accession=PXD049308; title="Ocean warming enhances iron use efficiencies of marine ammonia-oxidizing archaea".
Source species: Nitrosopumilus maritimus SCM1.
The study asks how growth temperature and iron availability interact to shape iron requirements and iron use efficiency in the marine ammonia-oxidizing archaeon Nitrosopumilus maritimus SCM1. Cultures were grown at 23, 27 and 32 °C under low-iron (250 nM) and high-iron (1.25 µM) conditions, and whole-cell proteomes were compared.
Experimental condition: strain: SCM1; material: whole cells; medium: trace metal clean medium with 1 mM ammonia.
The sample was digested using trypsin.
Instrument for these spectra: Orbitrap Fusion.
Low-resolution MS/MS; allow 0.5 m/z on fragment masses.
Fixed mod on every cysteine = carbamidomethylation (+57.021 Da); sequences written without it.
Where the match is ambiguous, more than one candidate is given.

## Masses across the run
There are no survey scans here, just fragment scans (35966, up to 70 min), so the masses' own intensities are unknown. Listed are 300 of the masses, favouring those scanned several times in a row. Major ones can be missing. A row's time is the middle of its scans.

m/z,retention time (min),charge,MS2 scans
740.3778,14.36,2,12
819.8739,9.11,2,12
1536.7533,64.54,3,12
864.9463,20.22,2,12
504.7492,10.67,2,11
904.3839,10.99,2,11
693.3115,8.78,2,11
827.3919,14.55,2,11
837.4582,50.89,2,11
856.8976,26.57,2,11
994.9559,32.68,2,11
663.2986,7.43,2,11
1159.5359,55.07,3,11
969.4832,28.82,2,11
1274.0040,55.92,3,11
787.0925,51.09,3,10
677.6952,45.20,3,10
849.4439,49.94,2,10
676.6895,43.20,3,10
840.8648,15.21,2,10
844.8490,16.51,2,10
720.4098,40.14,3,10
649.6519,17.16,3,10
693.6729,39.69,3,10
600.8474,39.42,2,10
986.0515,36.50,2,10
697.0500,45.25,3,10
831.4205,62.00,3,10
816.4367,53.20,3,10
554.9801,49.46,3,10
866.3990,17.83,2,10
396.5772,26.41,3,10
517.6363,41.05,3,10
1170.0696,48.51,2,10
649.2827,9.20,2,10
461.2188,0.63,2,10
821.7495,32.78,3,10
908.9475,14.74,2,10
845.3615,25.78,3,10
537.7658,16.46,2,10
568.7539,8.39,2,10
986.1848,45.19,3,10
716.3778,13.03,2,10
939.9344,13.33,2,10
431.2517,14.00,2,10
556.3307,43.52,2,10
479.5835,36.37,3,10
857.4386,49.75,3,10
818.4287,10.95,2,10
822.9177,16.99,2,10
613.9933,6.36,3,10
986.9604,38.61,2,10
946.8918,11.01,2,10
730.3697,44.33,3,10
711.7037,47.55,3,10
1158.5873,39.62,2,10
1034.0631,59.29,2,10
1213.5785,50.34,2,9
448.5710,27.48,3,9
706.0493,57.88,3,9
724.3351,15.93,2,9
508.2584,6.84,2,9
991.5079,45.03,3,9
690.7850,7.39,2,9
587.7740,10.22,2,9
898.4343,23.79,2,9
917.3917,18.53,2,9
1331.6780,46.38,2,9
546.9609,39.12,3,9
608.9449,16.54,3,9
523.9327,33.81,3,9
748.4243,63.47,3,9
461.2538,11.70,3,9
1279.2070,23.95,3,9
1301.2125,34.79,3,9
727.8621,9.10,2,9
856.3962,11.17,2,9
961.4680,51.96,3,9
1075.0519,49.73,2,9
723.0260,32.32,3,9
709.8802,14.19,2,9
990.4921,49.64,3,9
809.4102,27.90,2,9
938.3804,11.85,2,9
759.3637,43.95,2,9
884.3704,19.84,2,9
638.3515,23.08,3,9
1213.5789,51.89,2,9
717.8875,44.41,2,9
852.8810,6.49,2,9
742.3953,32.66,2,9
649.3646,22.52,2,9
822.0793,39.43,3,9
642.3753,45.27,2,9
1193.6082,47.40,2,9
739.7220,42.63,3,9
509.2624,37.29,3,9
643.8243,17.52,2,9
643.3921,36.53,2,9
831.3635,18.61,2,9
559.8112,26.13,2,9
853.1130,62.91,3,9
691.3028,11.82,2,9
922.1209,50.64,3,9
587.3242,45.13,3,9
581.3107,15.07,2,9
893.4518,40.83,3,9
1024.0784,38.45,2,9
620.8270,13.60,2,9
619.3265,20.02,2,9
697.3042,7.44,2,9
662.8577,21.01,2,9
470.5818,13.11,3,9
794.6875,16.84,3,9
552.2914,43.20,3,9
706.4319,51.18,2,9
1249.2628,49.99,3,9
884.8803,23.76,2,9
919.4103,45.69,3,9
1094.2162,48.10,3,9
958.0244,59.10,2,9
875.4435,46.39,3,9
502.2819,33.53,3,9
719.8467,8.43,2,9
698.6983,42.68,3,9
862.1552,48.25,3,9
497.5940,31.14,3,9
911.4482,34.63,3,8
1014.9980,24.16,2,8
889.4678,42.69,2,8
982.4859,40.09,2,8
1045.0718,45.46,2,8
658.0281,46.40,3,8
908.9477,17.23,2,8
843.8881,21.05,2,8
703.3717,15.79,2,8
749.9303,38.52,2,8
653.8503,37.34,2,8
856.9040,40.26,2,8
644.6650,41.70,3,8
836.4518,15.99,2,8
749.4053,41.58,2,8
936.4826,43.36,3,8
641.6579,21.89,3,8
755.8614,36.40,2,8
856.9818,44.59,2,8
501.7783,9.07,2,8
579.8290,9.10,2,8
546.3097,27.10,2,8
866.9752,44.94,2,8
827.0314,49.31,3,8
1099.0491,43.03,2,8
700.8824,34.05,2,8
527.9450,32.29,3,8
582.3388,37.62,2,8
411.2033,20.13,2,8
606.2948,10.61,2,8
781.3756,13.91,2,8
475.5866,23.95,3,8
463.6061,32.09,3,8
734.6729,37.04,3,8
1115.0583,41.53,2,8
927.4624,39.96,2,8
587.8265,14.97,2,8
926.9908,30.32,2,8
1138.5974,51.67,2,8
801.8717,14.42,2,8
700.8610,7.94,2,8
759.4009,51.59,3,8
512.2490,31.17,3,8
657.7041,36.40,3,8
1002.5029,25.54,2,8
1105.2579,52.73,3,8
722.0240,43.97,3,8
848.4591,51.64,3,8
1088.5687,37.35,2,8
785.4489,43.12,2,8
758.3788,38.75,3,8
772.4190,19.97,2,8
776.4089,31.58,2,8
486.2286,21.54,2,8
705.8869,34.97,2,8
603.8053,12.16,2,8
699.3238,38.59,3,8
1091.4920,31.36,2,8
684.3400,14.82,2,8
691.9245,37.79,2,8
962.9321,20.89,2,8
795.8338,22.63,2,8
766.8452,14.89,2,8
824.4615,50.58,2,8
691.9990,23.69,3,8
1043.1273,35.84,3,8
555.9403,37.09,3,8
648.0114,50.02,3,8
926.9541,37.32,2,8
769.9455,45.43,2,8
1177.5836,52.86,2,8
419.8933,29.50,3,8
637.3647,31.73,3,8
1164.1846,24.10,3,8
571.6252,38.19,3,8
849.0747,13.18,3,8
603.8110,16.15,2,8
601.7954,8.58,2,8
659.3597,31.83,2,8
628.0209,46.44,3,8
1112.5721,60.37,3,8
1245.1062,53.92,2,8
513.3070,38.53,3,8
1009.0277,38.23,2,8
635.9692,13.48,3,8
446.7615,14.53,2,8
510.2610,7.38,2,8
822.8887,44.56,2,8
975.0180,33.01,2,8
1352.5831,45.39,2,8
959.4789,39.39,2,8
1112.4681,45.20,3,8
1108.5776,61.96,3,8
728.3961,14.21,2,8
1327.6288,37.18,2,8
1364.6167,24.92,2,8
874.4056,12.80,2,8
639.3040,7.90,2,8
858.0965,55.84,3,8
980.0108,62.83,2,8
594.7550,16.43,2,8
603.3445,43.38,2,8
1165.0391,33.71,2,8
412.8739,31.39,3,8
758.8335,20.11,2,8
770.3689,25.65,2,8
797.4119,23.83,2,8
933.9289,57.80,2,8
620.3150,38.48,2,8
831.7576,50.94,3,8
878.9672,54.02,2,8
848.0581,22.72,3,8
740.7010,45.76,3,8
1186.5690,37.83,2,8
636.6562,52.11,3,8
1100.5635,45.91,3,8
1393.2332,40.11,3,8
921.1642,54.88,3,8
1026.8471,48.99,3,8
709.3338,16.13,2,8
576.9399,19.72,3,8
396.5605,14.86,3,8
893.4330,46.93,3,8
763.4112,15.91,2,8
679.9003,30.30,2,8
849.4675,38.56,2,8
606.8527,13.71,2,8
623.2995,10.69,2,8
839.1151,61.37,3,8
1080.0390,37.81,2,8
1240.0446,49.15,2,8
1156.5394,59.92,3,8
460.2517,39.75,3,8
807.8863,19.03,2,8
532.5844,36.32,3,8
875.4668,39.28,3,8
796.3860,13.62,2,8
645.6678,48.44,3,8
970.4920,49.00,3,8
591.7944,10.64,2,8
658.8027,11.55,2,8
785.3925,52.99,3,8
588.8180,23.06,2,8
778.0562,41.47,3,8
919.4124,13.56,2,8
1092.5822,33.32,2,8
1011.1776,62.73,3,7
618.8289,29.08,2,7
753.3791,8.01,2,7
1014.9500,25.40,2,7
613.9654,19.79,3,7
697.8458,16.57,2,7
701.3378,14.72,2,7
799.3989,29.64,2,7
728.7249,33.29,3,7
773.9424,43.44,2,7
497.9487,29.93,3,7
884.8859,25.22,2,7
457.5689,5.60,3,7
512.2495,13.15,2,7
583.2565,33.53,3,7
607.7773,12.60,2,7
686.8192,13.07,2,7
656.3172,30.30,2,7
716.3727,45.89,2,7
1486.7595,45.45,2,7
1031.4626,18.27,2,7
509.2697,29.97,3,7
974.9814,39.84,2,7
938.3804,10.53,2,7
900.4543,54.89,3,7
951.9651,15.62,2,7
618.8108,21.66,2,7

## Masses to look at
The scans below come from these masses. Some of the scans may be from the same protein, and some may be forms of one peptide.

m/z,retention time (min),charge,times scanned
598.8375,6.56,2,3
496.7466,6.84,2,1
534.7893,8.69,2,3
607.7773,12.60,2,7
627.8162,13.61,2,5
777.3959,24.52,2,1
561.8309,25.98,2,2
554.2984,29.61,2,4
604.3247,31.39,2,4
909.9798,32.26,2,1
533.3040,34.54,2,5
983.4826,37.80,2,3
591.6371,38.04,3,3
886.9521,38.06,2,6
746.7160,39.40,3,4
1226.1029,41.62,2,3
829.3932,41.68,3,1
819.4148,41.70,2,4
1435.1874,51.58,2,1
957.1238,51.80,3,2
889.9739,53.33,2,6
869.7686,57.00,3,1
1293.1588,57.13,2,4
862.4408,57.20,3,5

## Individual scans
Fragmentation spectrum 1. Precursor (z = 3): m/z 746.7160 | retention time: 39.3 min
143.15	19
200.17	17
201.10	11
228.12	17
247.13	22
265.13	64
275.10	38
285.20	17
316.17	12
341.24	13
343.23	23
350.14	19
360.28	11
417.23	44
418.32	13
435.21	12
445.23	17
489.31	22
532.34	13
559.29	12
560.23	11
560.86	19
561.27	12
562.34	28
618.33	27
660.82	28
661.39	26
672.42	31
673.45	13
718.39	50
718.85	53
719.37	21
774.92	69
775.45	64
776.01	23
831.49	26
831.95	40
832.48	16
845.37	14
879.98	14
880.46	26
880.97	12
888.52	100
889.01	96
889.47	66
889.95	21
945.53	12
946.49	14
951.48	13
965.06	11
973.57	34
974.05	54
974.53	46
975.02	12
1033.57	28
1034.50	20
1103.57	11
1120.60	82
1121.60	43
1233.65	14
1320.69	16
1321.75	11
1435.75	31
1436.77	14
Possible peptides: {"EYGINLLDSISSTNIEEGRK": "very high"}
Assigned peaks: 265.13 a2; 275.10 b2-H2O; 285.20 y2-H2O; 343.23 y3-NH3; 350.14 b3; 360.28 y3; 435.21 a4 or y12-H2O^3; 445.23 b4-H2O; 489.31 y4; 559.29 b5-H2O; 560.86 y10^2; 618.33 y5; 660.82 y12^2; 672.42 b6-H2O; 673.45 b6-H2O iso1; 718.85 y13^2; 774.92 y14^2; 831.49 y15^2; 845.37 y7; 888.52 y16^2; 946.49 y8; 973.57 y18^2; 1033.57 y9; 1034.50 y9 iso1; 1103.57 y10-NH3; 1120.60 y10; 1121.60 y10 iso1; 1233.65 y11; 1320.69 y12; 1321.75 y12 iso1; 1435.75 y13; 1436.77 y13 iso1

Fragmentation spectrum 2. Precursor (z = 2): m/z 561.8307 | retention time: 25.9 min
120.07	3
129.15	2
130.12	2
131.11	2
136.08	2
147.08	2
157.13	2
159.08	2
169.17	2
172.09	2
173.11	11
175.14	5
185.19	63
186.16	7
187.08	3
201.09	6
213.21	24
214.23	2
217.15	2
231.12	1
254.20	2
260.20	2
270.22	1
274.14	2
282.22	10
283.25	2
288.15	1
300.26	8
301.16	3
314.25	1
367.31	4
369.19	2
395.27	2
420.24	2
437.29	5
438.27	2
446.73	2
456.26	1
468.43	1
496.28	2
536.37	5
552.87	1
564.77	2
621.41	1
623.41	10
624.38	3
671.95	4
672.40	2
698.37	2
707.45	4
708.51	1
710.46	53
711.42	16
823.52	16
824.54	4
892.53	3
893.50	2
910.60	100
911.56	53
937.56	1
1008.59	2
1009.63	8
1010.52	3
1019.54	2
Possible peptides: {"LVSISSVYVR": "very high"}
Assigned peaks: 136.08 imm. Y; 157.13 y1-H2O; 175.14 y1; 185.19 a2; 213.21 b2; 274.14 y2; 282.22 b3-H2O; 300.26 b3; 395.27 b4-H2O; 437.29 y3; 438.27 y3 iso1; 536.37 y4; 623.41 y5; 624.38 y5 iso1; 710.46 y6; 711.42 y6 iso1; 823.52 y7; 824.54 y7 iso1; 892.53 y8-H2O; 910.60 y8; 911.56 y8 iso1; 1009.63 y9; 1010.52 y9 iso1

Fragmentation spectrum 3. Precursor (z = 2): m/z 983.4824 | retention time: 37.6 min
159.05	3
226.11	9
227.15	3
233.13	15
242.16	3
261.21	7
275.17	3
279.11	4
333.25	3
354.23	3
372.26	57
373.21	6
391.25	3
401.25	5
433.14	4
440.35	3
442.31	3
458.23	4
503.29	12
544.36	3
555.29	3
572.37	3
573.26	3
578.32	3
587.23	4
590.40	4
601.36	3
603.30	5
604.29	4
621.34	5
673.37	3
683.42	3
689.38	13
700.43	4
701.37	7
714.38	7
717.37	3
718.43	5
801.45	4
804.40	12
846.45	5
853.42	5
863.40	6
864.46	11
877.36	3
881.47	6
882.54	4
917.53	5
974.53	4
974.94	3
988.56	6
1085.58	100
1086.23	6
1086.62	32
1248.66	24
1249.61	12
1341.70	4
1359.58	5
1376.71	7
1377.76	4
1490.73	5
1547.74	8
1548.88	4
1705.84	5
Possible peptides: {"FIGTGNQYPAIDWMPQK": "very high"}
Assigned peaks: 159.05 imm. W; 233.13 a2; 261.21 b2; 275.17 y2; 354.23 y3-H2O; 372.26 y3; 373.21 y3 iso1; 391.25 a4; 401.25 b4-H2O; 458.23 b5-H2O; 503.29 y4; 572.37 b6-H2O; 573.26 b6-NH3; 590.40 b6; 689.38 y5; 700.43 b7-H2O; 701.37 b7-NH3; 718.43 b7; 804.40 y6; 863.40 b8-H2O; 864.46 b8-NH3; 881.47 b8; 882.54 b8 iso1; 917.53 y7; 974.53 parent-H2O^2; 988.56 y8; 1085.58 y9; 1248.66 y10; 1249.61 y10 iso1; 1359.58 y11-NH3; 1376.71 y11; 1377.76 y11 iso1; 1490.73 y12; 1547.74 y13; 1548.88 y13 iso1; 1705.84 y15

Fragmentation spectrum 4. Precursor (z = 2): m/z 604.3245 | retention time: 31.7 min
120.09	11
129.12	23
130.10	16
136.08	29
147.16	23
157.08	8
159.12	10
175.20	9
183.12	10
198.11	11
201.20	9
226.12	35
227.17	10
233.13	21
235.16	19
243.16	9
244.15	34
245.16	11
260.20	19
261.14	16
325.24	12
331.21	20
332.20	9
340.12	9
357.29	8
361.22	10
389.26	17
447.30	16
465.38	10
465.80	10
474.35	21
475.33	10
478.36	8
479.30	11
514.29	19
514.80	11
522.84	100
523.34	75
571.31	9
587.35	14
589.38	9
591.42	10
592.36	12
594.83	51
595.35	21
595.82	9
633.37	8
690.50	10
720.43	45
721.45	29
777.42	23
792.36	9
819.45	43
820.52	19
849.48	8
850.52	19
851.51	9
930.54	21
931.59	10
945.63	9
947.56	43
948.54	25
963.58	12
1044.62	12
Possible peptides: {"YPQVMDLTIK": "very high"}
Assigned peaks: 129.12 y1-H2O; 147.16 y1; 233.13 a2; 243.16 b2-H2O or y2-NH3; 260.20 y2; 261.14 b2; 361.22 a3 or y3; 389.26 b3; 474.35 y4; 522.84 y9^2; 589.38 y5; 594.83 parent-H2O^2; 720.43 y6; 819.45 y7; 820.52 y7 iso1; 930.54 y8-NH3 or b8-H2O; 947.56 y8; 1044.62 y9

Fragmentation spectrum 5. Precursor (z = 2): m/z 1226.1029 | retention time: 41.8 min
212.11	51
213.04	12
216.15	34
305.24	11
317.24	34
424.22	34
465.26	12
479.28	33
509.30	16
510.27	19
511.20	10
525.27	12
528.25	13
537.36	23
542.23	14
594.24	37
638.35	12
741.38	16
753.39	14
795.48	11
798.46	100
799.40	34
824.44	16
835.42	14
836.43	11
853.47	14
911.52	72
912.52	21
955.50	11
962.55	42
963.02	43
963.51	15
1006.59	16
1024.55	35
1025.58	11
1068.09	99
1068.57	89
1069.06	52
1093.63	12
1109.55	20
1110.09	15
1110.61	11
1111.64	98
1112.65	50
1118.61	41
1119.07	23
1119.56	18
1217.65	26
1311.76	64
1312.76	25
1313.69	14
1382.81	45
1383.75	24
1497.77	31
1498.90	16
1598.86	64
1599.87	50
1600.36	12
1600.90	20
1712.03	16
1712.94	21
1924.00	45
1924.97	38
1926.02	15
Possible peptides: {"SQTPNPDITDASISLLGFDSSSAK": "very high"}
Assigned peaks: 216.15 b2; 305.24 y3; 317.24 b3; 479.28 y5; 510.27 b5-H2O; 528.25 b5; 594.24 y6; 741.38 y7; 798.46 y8; 799.40 y8 iso1; 835.42 b8-H2O; 853.47 b8; 911.52 y9; 912.52 y9 iso1; 962.55 y19^2; 1006.59 y10-H2O; 1024.55 y10; 1025.58 y10 iso1; 1068.09 y21^2; 1093.63 y11-H2O; 1111.64 y11; 1112.65 y11 iso1; 1118.61 y22^2; 1311.76 y13; 1312.76 y13 iso1; 1382.81 y14; 1383.75 y14 iso1; 1497.77 y15; 1498.90 y15 iso1; 1598.86 y16; 1599.87 y16 iso1; 1712.03 y17; 1924.00 y19; 1924.97 y19 iso1

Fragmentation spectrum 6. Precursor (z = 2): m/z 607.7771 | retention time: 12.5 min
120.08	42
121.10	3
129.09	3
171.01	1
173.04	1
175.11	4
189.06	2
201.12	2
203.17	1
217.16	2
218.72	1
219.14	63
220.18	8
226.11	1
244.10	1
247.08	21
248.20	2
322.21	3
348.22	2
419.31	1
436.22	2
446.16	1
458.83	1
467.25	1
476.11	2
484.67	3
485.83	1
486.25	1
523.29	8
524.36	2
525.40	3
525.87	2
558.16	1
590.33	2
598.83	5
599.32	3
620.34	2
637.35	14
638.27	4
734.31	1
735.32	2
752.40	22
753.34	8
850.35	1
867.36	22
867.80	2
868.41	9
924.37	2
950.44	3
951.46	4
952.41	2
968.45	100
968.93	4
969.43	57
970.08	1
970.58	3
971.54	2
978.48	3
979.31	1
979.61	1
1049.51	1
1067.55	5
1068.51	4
Possible peptides: {"FVTDDNSNFR": "very high"}
Assigned peaks: 175.11 y1; 219.14 a2; 247.08 b2; 322.21 y2; 348.22 b3; 436.22 y3; 484.67 y8^2; 523.29 y4; 524.36 y4 iso1; 525.40 y9-H2O^2; 598.83 parent-H2O^2; 620.34 y5-NH3; 637.35 y5; 638.27 y5 iso1; 735.32 y6-NH3; 752.40 y6; 753.34 y6 iso1; 867.36 y7; 950.44 y8-H2O; 951.46 y8-NH3; 952.41 y8-NH3 iso1; 968.45 y8; 1067.55 y9; 1068.51 y9 iso1

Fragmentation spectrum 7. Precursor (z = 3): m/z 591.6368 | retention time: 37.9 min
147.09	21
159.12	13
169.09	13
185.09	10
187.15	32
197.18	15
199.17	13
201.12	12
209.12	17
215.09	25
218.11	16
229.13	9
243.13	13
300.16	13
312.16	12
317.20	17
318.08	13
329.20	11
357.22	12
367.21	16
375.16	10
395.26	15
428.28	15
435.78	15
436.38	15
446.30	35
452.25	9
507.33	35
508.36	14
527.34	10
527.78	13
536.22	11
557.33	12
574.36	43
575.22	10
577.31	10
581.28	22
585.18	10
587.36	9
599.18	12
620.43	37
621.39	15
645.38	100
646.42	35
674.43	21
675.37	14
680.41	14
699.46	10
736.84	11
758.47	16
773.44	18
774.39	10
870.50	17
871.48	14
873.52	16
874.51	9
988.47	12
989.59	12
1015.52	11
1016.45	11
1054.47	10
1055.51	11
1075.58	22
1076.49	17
Possible peptides: {"EIGLGEVSDDLAQEVAK": "very high"}
Assigned peaks: 147.09 y1; 159.12 y3^2; 201.12 y2-NH3; 218.11 y2; 243.13 b2; 300.16 b3; 317.20 y3; 395.26 b4-H2O; 428.28 y4-H2O or y8-H2O^2; 446.30 y4; 452.25 b5-H2O; 557.33 y5-NH3; 574.36 y5; 575.22 y5 iso1; 581.28 b6-H2O; 645.38 y6; 646.42 y6 iso1; 680.41 b7-H2O; 758.47 y7; 873.52 y8; 874.51 y8 iso1; 988.47 y9; 1015.52 b10; 1075.58 y10; 1076.49 y10 iso1

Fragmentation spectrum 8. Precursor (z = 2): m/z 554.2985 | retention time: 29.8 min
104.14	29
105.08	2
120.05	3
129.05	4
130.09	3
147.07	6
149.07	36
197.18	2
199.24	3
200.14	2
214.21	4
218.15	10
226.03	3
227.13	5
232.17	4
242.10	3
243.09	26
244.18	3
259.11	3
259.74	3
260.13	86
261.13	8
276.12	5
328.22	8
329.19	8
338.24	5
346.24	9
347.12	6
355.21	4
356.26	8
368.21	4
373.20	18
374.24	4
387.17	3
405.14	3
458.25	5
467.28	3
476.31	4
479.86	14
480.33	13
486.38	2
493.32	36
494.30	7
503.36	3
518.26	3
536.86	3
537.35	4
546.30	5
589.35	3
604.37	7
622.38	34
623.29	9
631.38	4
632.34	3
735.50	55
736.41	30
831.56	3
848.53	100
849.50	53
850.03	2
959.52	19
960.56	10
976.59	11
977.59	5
Possible peptides: {"MQLLEFQAK": "very high"}
Assigned peaks: 120.05 imm. F; 129.05 y1-H2O; 147.07 y1; 218.15 y2; 232.17 a2; 242.10 b2-H2O; 243.09 b2-NH3; 260.13 b2; 328.22 y3-H2O; 346.24 y3; 355.21 b3-H2O; 356.26 b3-NH3; 368.21 y6^2; 373.20 b3; 374.24 b3 iso1; 476.31 y4-NH3; 479.86 y8-H2O^2; 486.38 b4; 493.32 y4; 494.30 y4 iso1; 604.37 y5-H2O; 622.38 y5; 623.29 y5 iso1; 735.50 y6; 736.41 y6 iso1; 831.56 y7-NH3; 848.53 y7; 849.50 y7 iso1; 959.52 y8-NH3; 960.56 y8-NH3 iso1; 976.59 y8; 977.59 y8 iso1

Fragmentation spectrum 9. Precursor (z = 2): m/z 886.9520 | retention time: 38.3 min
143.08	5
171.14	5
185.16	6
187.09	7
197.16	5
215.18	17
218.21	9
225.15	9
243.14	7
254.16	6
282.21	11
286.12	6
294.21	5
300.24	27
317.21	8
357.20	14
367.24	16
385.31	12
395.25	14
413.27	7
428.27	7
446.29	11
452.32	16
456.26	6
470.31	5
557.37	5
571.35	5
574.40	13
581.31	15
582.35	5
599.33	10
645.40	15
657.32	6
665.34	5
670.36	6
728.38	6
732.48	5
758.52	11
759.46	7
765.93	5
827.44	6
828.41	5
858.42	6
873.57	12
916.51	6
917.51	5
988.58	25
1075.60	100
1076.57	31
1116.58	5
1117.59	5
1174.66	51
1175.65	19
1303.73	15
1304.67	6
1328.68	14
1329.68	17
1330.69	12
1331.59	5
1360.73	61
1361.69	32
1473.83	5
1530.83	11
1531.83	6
The same neutral mass as scan 7, at another charge and at about the same time. The peaks in common include scan 7's y3, y4, y5, y6, y7, y8, y9 and y10.
Possible peptides: {"EIGLGEVSDDLAQEVAK": "very high"}
Assigned peaks: 215.18 a2; 218.21 y2; 225.15 b2-H2O; 243.14 b2; 282.21 b3-H2O; 300.24 b3; 317.21 y3; 385.31 a4; 395.25 b4-H2O; 413.27 b4; 446.29 y4; 452.32 b5-H2O; 470.31 b5; 557.37 y5-NH3; 571.35 a6; 574.40 y5; 581.31 b6-H2O; 599.33 b6; 645.40 y6; 670.36 a7; 758.52 y7; 759.46 y7 iso1; 765.93 y15^2; 873.57 y8; 988.58 y9; 1075.60 y10; 1076.57 y10 iso1; 1174.66 y11; 1175.65 y11 iso1; 1303.73 y12; 1304.67 y12 iso1; 1360.73 y13; 1361.69 y13 iso1; 1473.83 y14; 1530.83 y15; 1531.83 y15 iso1

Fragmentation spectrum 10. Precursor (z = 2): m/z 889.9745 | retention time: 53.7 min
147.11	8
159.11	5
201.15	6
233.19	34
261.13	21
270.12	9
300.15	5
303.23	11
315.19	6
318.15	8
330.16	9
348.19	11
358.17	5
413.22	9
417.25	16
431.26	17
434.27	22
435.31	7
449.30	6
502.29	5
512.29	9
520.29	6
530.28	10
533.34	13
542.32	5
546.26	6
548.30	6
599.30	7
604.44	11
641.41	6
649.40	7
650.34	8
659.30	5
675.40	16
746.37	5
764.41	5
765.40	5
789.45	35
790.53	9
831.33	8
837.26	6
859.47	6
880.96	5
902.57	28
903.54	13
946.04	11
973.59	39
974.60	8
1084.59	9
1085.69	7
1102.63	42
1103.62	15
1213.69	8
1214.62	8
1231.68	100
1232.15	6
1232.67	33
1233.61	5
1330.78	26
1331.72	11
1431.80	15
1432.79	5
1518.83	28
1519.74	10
Possible peptides: {"IFSTVEEAINAAVMGVK": "very high"}
Assigned peaks: 147.11 y1; 233.19 a2; 261.13 b2; 303.23 y3; 330.16 b3-H2O; 348.19 b3; 417.25 y4-NH3; 431.26 b4-H2O; 434.27 y4; 435.31 y4 iso1; 449.30 b4; 520.29 a5; 530.28 b5-H2O; 533.34 y5; 548.30 b5; 604.44 y6; 649.40 a6; 659.30 b6-H2O; 675.40 y7; 789.45 y8; 790.53 y8 iso1; 859.47 b8-H2O; 880.96 parent-H2O^2; 902.57 y9; 903.54 y9 iso1; 973.59 y10; 974.60 y10 iso1; 1084.59 y11-H2O; 1102.63 y11; 1103.62 y11 iso1; 1213.69 y12-H2O; 1231.68 y12; 1330.78 y13; 1331.72 y13 iso1; 1431.80 y14; 1432.79 y14 iso1; 1518.83 y15; 1519.74 y15 iso1

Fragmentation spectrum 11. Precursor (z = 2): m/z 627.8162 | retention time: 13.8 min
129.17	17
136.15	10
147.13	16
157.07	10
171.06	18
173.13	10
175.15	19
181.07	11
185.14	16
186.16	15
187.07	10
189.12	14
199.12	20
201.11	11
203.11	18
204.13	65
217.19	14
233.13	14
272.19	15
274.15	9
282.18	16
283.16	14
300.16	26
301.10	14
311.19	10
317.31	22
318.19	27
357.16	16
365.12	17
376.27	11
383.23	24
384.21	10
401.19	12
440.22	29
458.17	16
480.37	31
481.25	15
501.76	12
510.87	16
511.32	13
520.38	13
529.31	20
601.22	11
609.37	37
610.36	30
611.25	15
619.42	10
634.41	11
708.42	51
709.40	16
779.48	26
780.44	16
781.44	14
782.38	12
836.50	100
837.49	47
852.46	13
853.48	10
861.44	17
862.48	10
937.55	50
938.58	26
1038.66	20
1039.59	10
Possible peptides: {"ESTTGAVEYIGK": "very high"}
Assigned peaks: 129.17 y1-H2O; 136.15 imm. Y; 147.13 y1; 189.12 a2; 199.12 b2-H2O; 204.13 y2; 217.19 b2; 300.16 b3-H2O; 317.31 y3; 318.19 b3; 401.19 b4-H2O; 458.17 b5-H2O; 480.37 y4; 529.31 b6-H2O; 609.37 y5; 708.42 y6; 709.40 y6 iso1; 779.48 y7; 780.44 y7 iso1; 836.50 y8; 837.49 y8 iso1; 937.55 y9; 938.58 y9 iso1; 1038.66 y10; 1039.59 y10 iso1

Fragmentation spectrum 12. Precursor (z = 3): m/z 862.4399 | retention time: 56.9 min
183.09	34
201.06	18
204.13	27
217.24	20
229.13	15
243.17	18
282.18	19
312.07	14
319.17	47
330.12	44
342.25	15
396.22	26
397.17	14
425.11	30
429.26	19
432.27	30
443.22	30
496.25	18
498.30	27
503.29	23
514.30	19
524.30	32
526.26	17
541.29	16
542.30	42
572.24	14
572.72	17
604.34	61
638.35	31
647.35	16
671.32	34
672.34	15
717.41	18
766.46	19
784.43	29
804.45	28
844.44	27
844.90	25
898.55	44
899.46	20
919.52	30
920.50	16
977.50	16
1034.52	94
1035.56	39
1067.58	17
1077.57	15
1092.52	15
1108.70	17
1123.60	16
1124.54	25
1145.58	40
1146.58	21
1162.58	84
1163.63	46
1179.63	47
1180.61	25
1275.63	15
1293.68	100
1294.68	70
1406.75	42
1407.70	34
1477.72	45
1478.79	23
Possible peptides: {"EAELVEINPLAIMQDDSITALDGK": "very high"}
Assigned peaks: 183.09 b2-H2O; 201.06 b2; 204.13 y2; 312.07 b3-H2O; 319.17 y3; 330.12 b3; 432.27 y4; 443.22 b4; 498.30 b9^2; 503.29 y5; 514.30 a5; 524.30 b5-H2O; 542.30 b5; 604.34 y6; 647.35 y12^2 or b12^2; 671.32 b6; 672.34 b6 iso1; 717.41 y7; 766.46 b7-H2O; 784.43 b7; 804.45 y8; 844.44 y16^2; 898.55 b8; 899.46 b8 iso1; 919.52 y9; 920.50 y9 iso1; 977.50 b9-H2O; 1034.52 y10; 1035.56 y10 iso1; 1077.57 b20^2; 1108.70 b10; 1145.58 y11-NH3; 1146.58 y11-NH3 iso1; 1162.58 y11; 1163.63 y11 iso1; 1179.63 b11; 1180.61 b11 iso1; 1275.63 y12-H2O or b12-NH3; 1293.68 y12; 1294.68 y12 iso1; 1406.75 y13; 1407.70 y13 iso1; 1477.72 y14; 1478.79 y14 iso1

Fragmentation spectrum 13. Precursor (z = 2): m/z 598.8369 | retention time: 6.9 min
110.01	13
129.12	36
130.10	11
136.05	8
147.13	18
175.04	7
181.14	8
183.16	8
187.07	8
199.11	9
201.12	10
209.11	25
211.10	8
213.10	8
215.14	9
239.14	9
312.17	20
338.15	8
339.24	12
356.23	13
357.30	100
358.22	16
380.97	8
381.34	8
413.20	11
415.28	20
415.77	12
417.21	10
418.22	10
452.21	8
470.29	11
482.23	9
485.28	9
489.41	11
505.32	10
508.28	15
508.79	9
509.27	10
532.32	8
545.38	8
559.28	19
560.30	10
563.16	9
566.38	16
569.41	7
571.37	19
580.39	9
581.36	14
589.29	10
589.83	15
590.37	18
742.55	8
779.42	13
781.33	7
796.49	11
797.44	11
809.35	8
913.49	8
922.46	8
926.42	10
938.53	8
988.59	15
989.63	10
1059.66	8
Possible peptides: {"HAEGVVDTLKK": "very high"}
Assigned peaks: 129.12 y1-H2O; 147.13 y1; 181.14 a2; 209.11 b2; 338.15 b3; 489.41 y4; 589.83 parent-H2O^2; 781.33 a8; 809.35 b8; 922.46 b9; 988.59 y9; 989.63 y9 iso1; 1059.66 y10

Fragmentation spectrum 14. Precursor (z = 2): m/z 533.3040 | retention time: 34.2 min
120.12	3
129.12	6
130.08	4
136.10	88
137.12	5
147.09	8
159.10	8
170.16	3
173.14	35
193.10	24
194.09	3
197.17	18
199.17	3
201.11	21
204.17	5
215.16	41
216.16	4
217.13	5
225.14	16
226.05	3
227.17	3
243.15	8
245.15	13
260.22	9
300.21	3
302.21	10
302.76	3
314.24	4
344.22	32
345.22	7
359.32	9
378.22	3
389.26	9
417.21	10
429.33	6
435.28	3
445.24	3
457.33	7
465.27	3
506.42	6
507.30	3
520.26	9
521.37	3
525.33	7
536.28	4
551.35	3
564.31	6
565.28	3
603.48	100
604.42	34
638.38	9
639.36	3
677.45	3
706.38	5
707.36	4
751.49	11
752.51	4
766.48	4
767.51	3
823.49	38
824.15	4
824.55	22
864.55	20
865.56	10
Possible peptides: {"ELGYPFVIK": "very high"}
Assigned peaks: 120.12 imm. F; 129.12 y1-H2O; 136.10 imm. Y; 147.09 y1; 215.16 a2; 225.14 b2-H2O; 243.15 b2; 260.22 y2; 300.21 b3; 302.21 y5^2; 359.32 y3; 435.28 a4; 445.24 b4-H2O; 506.42 y4; 603.48 y5; 604.42 y5 iso1; 707.36 b6; 766.48 y6; 823.49 y7

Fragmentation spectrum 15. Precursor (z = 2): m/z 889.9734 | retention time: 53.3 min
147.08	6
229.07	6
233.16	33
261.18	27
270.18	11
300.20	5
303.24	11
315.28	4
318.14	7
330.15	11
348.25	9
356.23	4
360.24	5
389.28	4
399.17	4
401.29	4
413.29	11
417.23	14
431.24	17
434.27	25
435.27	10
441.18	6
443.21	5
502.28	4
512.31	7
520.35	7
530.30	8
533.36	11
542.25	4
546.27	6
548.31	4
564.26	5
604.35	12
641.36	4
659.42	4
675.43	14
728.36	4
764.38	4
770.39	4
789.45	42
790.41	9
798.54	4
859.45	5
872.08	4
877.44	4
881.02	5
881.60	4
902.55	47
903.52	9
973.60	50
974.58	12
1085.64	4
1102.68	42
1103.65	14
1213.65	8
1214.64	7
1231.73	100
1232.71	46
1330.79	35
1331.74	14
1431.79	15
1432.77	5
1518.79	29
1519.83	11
The same precursor as scan 10 and at about the same time. Shared peaks include scan 10's y8, y9, y10, y11, y12, y13, y14 and y15.
Possible peptides: {"IFSTVEEAINAAVMGVK": "very high"}
Assigned peaks: 147.08 y1; 233.16 a2; 261.18 b2; 303.24 y3; 330.15 b3-H2O; 348.25 b3; 417.23 y4-NH3; 431.24 b4-H2O; 434.27 y4; 435.27 y4 iso1; 520.35 a5; 530.30 b5-H2O; 533.36 y5; 548.31 b5; 604.35 y6; 659.42 b6-H2O; 675.43 y7; 789.45 y8; 790.41 y8 iso1; 859.45 b8-H2O; 877.44 b8; 881.02 parent-H2O^2; 902.55 y9; 903.52 y9 iso1; 973.60 y10; 974.58 y10 iso1; 1085.64 y11-NH3; 1102.68 y11; 1103.65 y11 iso1; 1213.65 y12-H2O; 1231.73 y12; 1232.71 y12 iso1; 1330.79 y13; 1331.74 y13 iso1; 1431.79 y14; 1432.77 y14 iso1; 1518.79 y15; 1519.83 y15 iso1

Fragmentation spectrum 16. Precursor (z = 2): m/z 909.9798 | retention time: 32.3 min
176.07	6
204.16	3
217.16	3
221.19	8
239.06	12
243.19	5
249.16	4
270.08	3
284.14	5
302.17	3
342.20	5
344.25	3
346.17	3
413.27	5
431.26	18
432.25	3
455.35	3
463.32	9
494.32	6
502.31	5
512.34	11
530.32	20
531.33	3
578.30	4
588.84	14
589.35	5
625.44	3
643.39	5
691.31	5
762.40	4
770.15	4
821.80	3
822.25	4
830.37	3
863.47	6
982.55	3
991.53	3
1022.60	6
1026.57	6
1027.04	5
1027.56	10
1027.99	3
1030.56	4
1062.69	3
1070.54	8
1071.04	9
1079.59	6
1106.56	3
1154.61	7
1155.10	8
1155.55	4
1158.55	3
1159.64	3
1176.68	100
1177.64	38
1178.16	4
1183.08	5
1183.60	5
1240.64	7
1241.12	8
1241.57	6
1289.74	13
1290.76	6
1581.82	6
Possible peptides: {"STLEVIPPNGESTFSIK": "high"}
Assigned peaks: 243.19 y2-NH3; 284.14 b3-H2O; 302.17 b3; 413.27 b4-H2O; 431.26 b4; 432.25 b4 iso1; 494.32 y4; 502.31 a5; 512.34 b5-H2O; 530.32 b5; 531.33 b5 iso1; 578.30 y5-NH3; 588.84 y11^2; 625.44 b6-H2O; 643.39 b6; 982.55 y9; 991.53 b10-NH3; 1079.59 y10; 1158.55 y11-H2O; 1176.68 y11; 1177.64 y11 iso1; 1289.74 y12; 1290.76 y12 iso1

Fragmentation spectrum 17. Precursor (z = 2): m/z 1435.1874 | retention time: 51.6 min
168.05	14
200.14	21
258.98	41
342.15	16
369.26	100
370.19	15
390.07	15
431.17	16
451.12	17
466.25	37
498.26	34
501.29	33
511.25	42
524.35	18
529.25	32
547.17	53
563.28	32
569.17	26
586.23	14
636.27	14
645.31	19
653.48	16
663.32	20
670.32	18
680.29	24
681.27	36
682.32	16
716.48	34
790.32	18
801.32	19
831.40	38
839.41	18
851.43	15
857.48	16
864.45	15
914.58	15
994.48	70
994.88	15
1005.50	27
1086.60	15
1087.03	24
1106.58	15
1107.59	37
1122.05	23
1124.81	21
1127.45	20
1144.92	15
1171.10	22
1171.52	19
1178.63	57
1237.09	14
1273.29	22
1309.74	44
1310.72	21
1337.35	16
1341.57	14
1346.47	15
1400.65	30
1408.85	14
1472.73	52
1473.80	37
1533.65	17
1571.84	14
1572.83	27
Possible peptides: {"GVIENGGAPSSNTNVYMALYDAFEPPR": "very high"}
Assigned peaks: 369.26 y3; 370.19 y3 iso1; 498.26 y4; 645.31 y5; 670.32 a8; 680.29 b8-H2O; 681.27 b8-NH3; 682.32 b8-NH3 iso1; 716.48 y6; 831.40 y7; 864.45 b10-H2O; 994.48 y8; 1086.60 y19^2; 1107.59 y9; 1122.05 y20^2; 1178.63 y10; 1309.74 y11; 1310.72 y11 iso1; 1472.73 y12; 1473.80 y12 iso1; 1571.84 y13

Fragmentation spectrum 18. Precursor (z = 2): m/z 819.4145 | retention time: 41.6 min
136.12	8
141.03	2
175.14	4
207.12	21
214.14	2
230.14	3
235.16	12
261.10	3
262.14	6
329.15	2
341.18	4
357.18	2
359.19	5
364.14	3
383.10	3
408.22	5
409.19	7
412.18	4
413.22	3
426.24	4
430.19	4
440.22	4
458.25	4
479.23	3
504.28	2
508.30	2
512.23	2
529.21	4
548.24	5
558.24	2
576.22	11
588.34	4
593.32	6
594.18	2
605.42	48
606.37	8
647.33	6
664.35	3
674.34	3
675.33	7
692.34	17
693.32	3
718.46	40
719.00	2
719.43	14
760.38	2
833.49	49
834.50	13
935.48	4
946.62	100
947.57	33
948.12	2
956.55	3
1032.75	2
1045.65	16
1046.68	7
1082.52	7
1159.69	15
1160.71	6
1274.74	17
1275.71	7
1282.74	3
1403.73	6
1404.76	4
Possible peptides: {"AYEDNVIDLPVFSR": "very high"}
Assigned peaks: 136.12 imm. Y; 175.14 y1; 207.12 a2; 235.16 b2; 262.14 y2; 364.14 b3; 409.19 y3; 479.23 b4; 508.30 y4; 576.22 b5-NH3; 588.34 y5-NH3; 593.32 b5; 594.18 b5 iso1; 605.42 y5; 606.37 y5 iso1; 664.35 a6; 674.34 b6-H2O; 675.33 b6-NH3; 692.34 b6; 693.32 b6 iso1; 718.46 y6; 833.49 y7; 834.50 y7 iso1; 946.62 y8; 947.57 y8 iso1; 1045.65 y9; 1046.68 y9 iso1; 1159.69 y10; 1160.71 y10 iso1; 1274.74 y11; 1275.71 y11 iso1; 1403.73 y12; 1404.76 y12 iso1

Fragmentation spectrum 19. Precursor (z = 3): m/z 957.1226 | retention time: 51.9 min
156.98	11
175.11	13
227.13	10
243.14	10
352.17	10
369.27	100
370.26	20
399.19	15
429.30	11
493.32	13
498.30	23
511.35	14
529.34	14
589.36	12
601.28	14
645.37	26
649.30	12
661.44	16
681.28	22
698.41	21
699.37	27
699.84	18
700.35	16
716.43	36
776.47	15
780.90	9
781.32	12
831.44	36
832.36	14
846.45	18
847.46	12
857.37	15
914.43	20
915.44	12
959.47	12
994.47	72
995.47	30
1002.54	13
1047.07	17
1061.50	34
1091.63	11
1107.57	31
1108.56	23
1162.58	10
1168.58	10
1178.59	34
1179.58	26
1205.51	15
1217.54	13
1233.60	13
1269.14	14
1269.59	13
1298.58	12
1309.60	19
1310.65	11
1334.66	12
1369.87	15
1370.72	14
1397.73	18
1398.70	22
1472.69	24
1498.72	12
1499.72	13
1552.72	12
The same neutral mass as scan 17, in a different charge state and at about the same time. Recurring here: that scan's y5, y6, y7, y8, y9, y10, y11 and y12.
Possible peptides: {"GVIENGGAPSSNTNVYMALYDAFEPPR": "very high"}
Assigned peaks: 156.98 b2; 175.11 y1; 369.27 y3; 370.26 y3 iso1; 399.19 b4; 498.30 y4; 645.37 y5; 681.28 b8-NH3; 698.41 b8; 699.37 b15^2 or y6-NH3; 716.43 y6; 780.90 b16^2; 831.44 y7; 832.36 y7 iso1; 846.45 b17^2; 994.47 y8; 995.47 y8 iso1; 1107.57 y9; 1108.56 y9 iso1; 1178.59 y10; 1179.58 y10 iso1; 1298.58 b14; 1309.60 y11; 1310.65 y11 iso1; 1397.73 b15; 1472.69 y12

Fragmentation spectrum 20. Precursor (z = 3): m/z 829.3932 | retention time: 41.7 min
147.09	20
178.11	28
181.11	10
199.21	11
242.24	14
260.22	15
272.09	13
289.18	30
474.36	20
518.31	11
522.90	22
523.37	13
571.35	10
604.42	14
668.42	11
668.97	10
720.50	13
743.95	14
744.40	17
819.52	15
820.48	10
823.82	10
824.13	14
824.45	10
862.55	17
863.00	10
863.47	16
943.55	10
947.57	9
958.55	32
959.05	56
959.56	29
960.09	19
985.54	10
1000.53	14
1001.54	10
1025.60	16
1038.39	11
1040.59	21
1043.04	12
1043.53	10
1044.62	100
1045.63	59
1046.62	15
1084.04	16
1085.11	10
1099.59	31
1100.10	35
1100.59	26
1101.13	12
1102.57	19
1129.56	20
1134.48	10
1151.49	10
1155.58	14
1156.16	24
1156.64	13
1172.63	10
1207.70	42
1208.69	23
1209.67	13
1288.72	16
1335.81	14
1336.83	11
Against scan 4, the neutral mass is about 1278.52 Da heavier. The peaks in common include that scan's y1, y2, y4, y6, y7, y8, y9 and y9^2.
Possible peptides: {"CQNDDEFEIKYPQVMDLTIK": "very high"}
Assigned peaks: 147.09 y1; 181.11 y3^2; 242.24 y2-H2O; 260.22 y2; 272.09 b2-NH3; 289.18 b2; 474.36 y4; 518.31 b4; 522.90 y9^2; 571.35 y5-H2O; 604.42 y10^2; 668.42 y11^2; 720.50 y6; 819.52 y7; 820.48 y7 iso1; 863.00 y14^2; 947.57 y8; 1038.39 b8; 1044.62 y9; 1045.63 y9 iso1; 1099.59 y18^2; 1134.48 b9-NH3; 1151.49 b9; 1207.70 y10; 1208.69 y10 iso1; 1335.81 y11; 1336.83 y11 iso1

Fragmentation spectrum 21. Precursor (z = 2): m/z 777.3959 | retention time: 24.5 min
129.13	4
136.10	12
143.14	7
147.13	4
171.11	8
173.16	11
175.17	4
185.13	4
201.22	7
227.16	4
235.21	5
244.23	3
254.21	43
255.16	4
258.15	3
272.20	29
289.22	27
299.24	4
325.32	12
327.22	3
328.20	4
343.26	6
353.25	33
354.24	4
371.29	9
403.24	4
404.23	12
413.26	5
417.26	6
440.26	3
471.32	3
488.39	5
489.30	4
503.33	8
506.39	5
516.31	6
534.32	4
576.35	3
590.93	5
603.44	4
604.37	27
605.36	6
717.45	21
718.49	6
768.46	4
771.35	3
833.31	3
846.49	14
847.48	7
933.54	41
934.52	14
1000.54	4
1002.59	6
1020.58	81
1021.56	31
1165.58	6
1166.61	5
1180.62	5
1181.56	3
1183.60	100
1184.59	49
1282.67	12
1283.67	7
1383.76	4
Possible peptides: {"GLTVYSSEITVDNR": "very high"}
Assigned peaks: 136.10 imm. Y; 143.14 a2; 171.11 b2; 175.17 y1; 244.23 a3; 254.21 b3-H2O; 272.20 b3; 289.22 y2; 343.26 a4; 353.25 b4-H2O; 371.29 b4; 404.23 y3; 503.33 y4; 506.39 a5; 516.31 b5-H2O; 534.32 b5; 603.44 b6-H2O; 604.37 y5; 605.36 y5 iso1; 717.45 y6; 718.49 y6 iso1; 768.46 parent-H2O^2; 846.49 y7; 847.48 y7 iso1; 933.54 y8; 934.52 y8 iso1; 1002.59 y9-H2O; 1020.58 y9; 1021.56 y9 iso1; 1165.58 y10-H2O; 1183.60 y10; 1184.59 y10 iso1; 1282.67 y11; 1283.67 y11 iso1; 1383.76 y12

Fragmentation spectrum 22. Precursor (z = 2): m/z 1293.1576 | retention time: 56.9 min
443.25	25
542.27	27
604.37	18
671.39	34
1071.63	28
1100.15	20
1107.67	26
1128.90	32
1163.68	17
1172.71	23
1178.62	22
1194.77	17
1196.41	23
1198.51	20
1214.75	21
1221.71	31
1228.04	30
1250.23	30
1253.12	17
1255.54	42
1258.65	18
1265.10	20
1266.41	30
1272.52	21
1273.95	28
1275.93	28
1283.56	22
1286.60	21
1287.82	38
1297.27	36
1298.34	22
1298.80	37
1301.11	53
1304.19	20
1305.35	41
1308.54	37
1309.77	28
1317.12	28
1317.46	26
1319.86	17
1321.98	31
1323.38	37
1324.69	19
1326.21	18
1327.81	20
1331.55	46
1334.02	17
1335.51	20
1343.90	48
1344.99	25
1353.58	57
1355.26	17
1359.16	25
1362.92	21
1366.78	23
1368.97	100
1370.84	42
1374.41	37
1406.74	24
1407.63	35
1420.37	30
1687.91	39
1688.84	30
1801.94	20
The same neutral mass as scan 12, in a different charge state and at about the same time. Shared peaks include that scan's b4, b5, b6 and y6.
Possible peptides: {"EAELVEINPLAIMQDDSITALDGK": "high"}
Assigned peaks: 443.25 b4; 542.27 b5; 604.37 y6; 671.39 b6; 1128.90 y21^2; 1406.74 y13 or b13-NH3; 1687.91 y16; 1688.84 y16 iso1; 1801.94 y17

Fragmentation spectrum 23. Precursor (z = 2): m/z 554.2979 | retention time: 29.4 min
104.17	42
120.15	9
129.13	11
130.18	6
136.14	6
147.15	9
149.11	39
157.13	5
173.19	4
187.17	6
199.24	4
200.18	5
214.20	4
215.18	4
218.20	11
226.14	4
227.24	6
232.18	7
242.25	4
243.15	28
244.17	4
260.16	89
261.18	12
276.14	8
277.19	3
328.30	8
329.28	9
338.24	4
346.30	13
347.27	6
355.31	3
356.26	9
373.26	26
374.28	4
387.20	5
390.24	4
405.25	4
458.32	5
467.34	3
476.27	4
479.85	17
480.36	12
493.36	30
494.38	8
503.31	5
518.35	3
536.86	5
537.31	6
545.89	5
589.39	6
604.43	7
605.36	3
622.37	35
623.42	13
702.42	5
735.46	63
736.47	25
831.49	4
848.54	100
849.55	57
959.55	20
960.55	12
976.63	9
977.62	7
The same precursor as scan 8 and at about the same time. Recurring here: that scan's y1, y2, y3, y4, y5, y6, y7 and y8.
Possible peptides: {"MQLLEFQAK": "very high"}
Assigned peaks: 120.15 imm. F; 129.13 y1-H2O; 147.15 y1; 200.18 y2-H2O; 218.20 y2; 232.18 a2; 242.25 b2-H2O; 243.15 b2-NH3; 260.16 b2; 328.30 y3-H2O; 329.28 y3-NH3; 346.30 y3; 355.31 b3-H2O; 356.26 b3-NH3; 373.26 b3; 374.28 b3 iso1; 458.32 a4; 476.27 y4-NH3; 479.85 y8-H2O^2; 493.36 y4; 494.38 y4 iso1; 604.43 y5-H2O; 622.37 y5; 623.42 y5 iso1; 735.46 y6; 736.47 y6 iso1; 831.49 y7-NH3; 848.54 y7; 849.55 y7 iso1; 959.55 y8-NH3; 960.55 y8-NH3 iso1; 976.63 y8; 977.62 y8 iso1

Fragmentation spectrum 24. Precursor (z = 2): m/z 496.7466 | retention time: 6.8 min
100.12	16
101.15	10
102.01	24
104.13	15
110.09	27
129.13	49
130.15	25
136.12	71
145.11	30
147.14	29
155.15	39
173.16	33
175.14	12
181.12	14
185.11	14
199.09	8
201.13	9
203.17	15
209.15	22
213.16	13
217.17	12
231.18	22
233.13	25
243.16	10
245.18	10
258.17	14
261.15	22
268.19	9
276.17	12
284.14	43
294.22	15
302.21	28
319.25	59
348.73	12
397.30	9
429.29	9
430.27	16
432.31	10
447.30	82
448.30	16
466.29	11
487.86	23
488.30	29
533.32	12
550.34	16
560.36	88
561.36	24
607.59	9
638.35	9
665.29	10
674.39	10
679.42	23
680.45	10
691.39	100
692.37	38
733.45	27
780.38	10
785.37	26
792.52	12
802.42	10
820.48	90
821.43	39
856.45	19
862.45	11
Possible peptides: {"ATEMLQGSR": "very high"}
Assigned peaks: 104.13 imm. M; 145.11 a2; 155.15 b2-H2O; 173.16 b2; 175.14 y1; 245.18 y2-NH3; 284.14 b3-H2O; 302.21 b3; 319.25 y3; 429.29 y4-H2O; 430.27 y4-NH3; 447.30 y4; 448.30 y4 iso1; 487.86 parent-H2O^2; 560.36 y5; 561.36 y5 iso1; 674.39 b6; 691.39 y6; 692.37 y6 iso1; 802.42 y7-H2O; 820.48 y7; 821.43 y7 iso1

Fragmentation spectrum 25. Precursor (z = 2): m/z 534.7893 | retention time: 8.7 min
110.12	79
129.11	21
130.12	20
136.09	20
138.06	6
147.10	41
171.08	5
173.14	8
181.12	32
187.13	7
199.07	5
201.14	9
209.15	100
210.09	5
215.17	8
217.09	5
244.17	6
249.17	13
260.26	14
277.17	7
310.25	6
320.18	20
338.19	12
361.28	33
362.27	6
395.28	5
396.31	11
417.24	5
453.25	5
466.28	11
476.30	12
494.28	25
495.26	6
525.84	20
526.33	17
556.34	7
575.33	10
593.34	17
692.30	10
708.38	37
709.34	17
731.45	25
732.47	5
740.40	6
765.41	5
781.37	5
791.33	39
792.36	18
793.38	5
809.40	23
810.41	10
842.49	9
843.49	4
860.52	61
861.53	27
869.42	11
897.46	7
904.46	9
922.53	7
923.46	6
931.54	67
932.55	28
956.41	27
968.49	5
Relative to scan 13, this peptide measures about 128.10 Da lighter. Shared peaks include that scan's b2, b3, b8, b9 and y1. Shifted by that mass: scan 13's y4 to 361.28 (y3 here), y9 to 860.52 (y8 here), y10 to 931.54 (y9 here).
Possible peptides: {"HAEGVVDTLK": "very high"}
Assigned peaks: 129.11 y1-H2O; 147.10 y1; 181.12 a2; 209.15 b2; 260.26 y2; 310.25 a3; 320.18 b3-H2O; 338.19 b3; 361.28 y3; 362.27 y3 iso1; 395.28 b4; 466.28 y9^2 or a5; 476.30 y4; 494.28 b5; 495.26 b5 iso1; 525.84 parent-H2O^2; 575.33 y5 or b6-H2O; 593.34 b6; 708.38 b7; 709.34 b7 iso1; 731.45 y7; 732.47 y7 iso1; 781.37 a8; 791.33 b8-H2O; 792.36 b8-H2O iso1; 809.40 b8; 810.41 b8 iso1; 842.49 y8-H2O; 860.52 y8; 861.53 y8 iso1; 904.46 b9-H2O; 922.53 b9; 931.54 y9; 932.55 y9 iso1

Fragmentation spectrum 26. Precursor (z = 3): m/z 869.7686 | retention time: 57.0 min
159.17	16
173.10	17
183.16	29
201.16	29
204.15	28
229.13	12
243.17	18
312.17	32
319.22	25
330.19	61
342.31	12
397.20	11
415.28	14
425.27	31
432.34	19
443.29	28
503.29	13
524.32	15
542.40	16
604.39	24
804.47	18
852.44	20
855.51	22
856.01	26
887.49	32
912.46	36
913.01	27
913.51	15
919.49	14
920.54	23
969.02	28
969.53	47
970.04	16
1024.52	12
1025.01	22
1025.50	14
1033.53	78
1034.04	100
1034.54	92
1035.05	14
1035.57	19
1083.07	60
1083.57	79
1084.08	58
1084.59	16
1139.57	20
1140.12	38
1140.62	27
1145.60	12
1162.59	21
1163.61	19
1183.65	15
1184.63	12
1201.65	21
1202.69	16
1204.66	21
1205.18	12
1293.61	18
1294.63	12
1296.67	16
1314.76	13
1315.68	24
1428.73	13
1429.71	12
Possible peptides: no reliable match

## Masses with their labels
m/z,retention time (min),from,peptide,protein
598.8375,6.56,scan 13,HAEGVVDTLKK,Succinate--CoA ligase (ADP-forming) (A9A4P1)
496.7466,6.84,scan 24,ATEMLQGSR,Succinate--CoA ligase (ADP-forming) (A9A4P1)
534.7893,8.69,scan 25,HAEGVVDTLK,Succinate--CoA ligase (ADP-forming) (A9A4P1)
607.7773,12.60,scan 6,FVTDDNSNFR,Succinate--CoA ligase (ADP-forming) (A9A4P1)
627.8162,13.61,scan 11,ESTTGAVEYIGK,Uncharacterized protein (A9A4T7)
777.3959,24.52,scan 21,GLTVYSSEITVDNR,Uncharacterized protein (A9A4T7)
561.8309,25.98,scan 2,LVSISSVYVR,Uncharacterized protein (A9A4T7)
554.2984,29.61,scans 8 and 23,MQLLEFQAK,Succinate--CoA ligase (ADP-forming) (A9A4P1)
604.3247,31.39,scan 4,YPQVMDLTIK,Succinate--CoA ligase (ADP-forming) (A9A4P1)
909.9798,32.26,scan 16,STLEVIPPNGESTFSIK,Uncharacterized protein (A9A4T7)
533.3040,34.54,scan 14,ELGYPFVIK,Succinate--CoA ligase (ADP-forming) (A9A4P1)
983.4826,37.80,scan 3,FIGTGNQYPAIDWMPQK,Uncharacterized protein (A9A4T7)
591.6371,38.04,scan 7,EIGLGEVSDDLAQEVAK,Succinate--CoA ligase (ADP-forming) (A9A4P1)
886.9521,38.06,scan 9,EIGLGEVSDDLAQEVAK,Succinate--CoA ligase (ADP-forming) (A9A4P1)
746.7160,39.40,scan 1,EYGINLLDSISSTNIEEGRK,Succinate--CoA ligase (ADP-forming) (A9A4P1)
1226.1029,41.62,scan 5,SQTPNPDITDASISLLGFDSSSAK,Uncharacterized protein (A9A4T7)
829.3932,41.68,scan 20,CQNDDEFEIKYPQVMDLTIK,Succinate--CoA ligase (ADP-forming) (A9A4P1)
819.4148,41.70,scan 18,AYEDNVIDLPVFSR,Succinate--CoA ligase (ADP-forming) (A9A4P1)
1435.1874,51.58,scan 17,GVIENGGAPSSNTNVYMALYDAFEPPR,Uncharacterized protein (A9A4T7)
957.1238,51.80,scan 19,GVIENGGAPSSNTNVYMALYDAFEPPR,Uncharacterized protein (A9A4T7)
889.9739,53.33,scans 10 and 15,IFSTVEEAINAAVMGVK,Succinate--CoA ligase (ADP-forming) (A9A4P1)
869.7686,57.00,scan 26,unassigned,-
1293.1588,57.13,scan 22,EAELVEINPLAIMQDDSITALDGK,Succinate--CoA ligase (ADP-forming) (A9A4P1)
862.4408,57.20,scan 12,EAELVEINPLAIMQDDSITALDGK,Succinate--CoA ligase (ADP-forming) (A9A4P1)

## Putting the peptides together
- Scans 1, 4, 6, 7, 8, 9, 10, 12, 13, 14, 15, 18, 20, 22, 23, 24 and 25: 13 peptides of Succinate--CoA ligase (ADP-forming) (Nmar_1123, A9A4P1). These scans cover residues 1-9, 14-33, 37-45, 62-81, 135-151, 159-169, 178-211, 318-331, 340-348 and 351-367 of its 368 residues.
- Scans 2, 3, 5, 11, 16, 17, 19 and 21: 7 peptides of Uncharacterized protein (Nmar_1495, A9A4T7). These scans cover residues 91-131, 134-147, 152-178, 238-247, 292-303 and 308-324 of its 354 residues.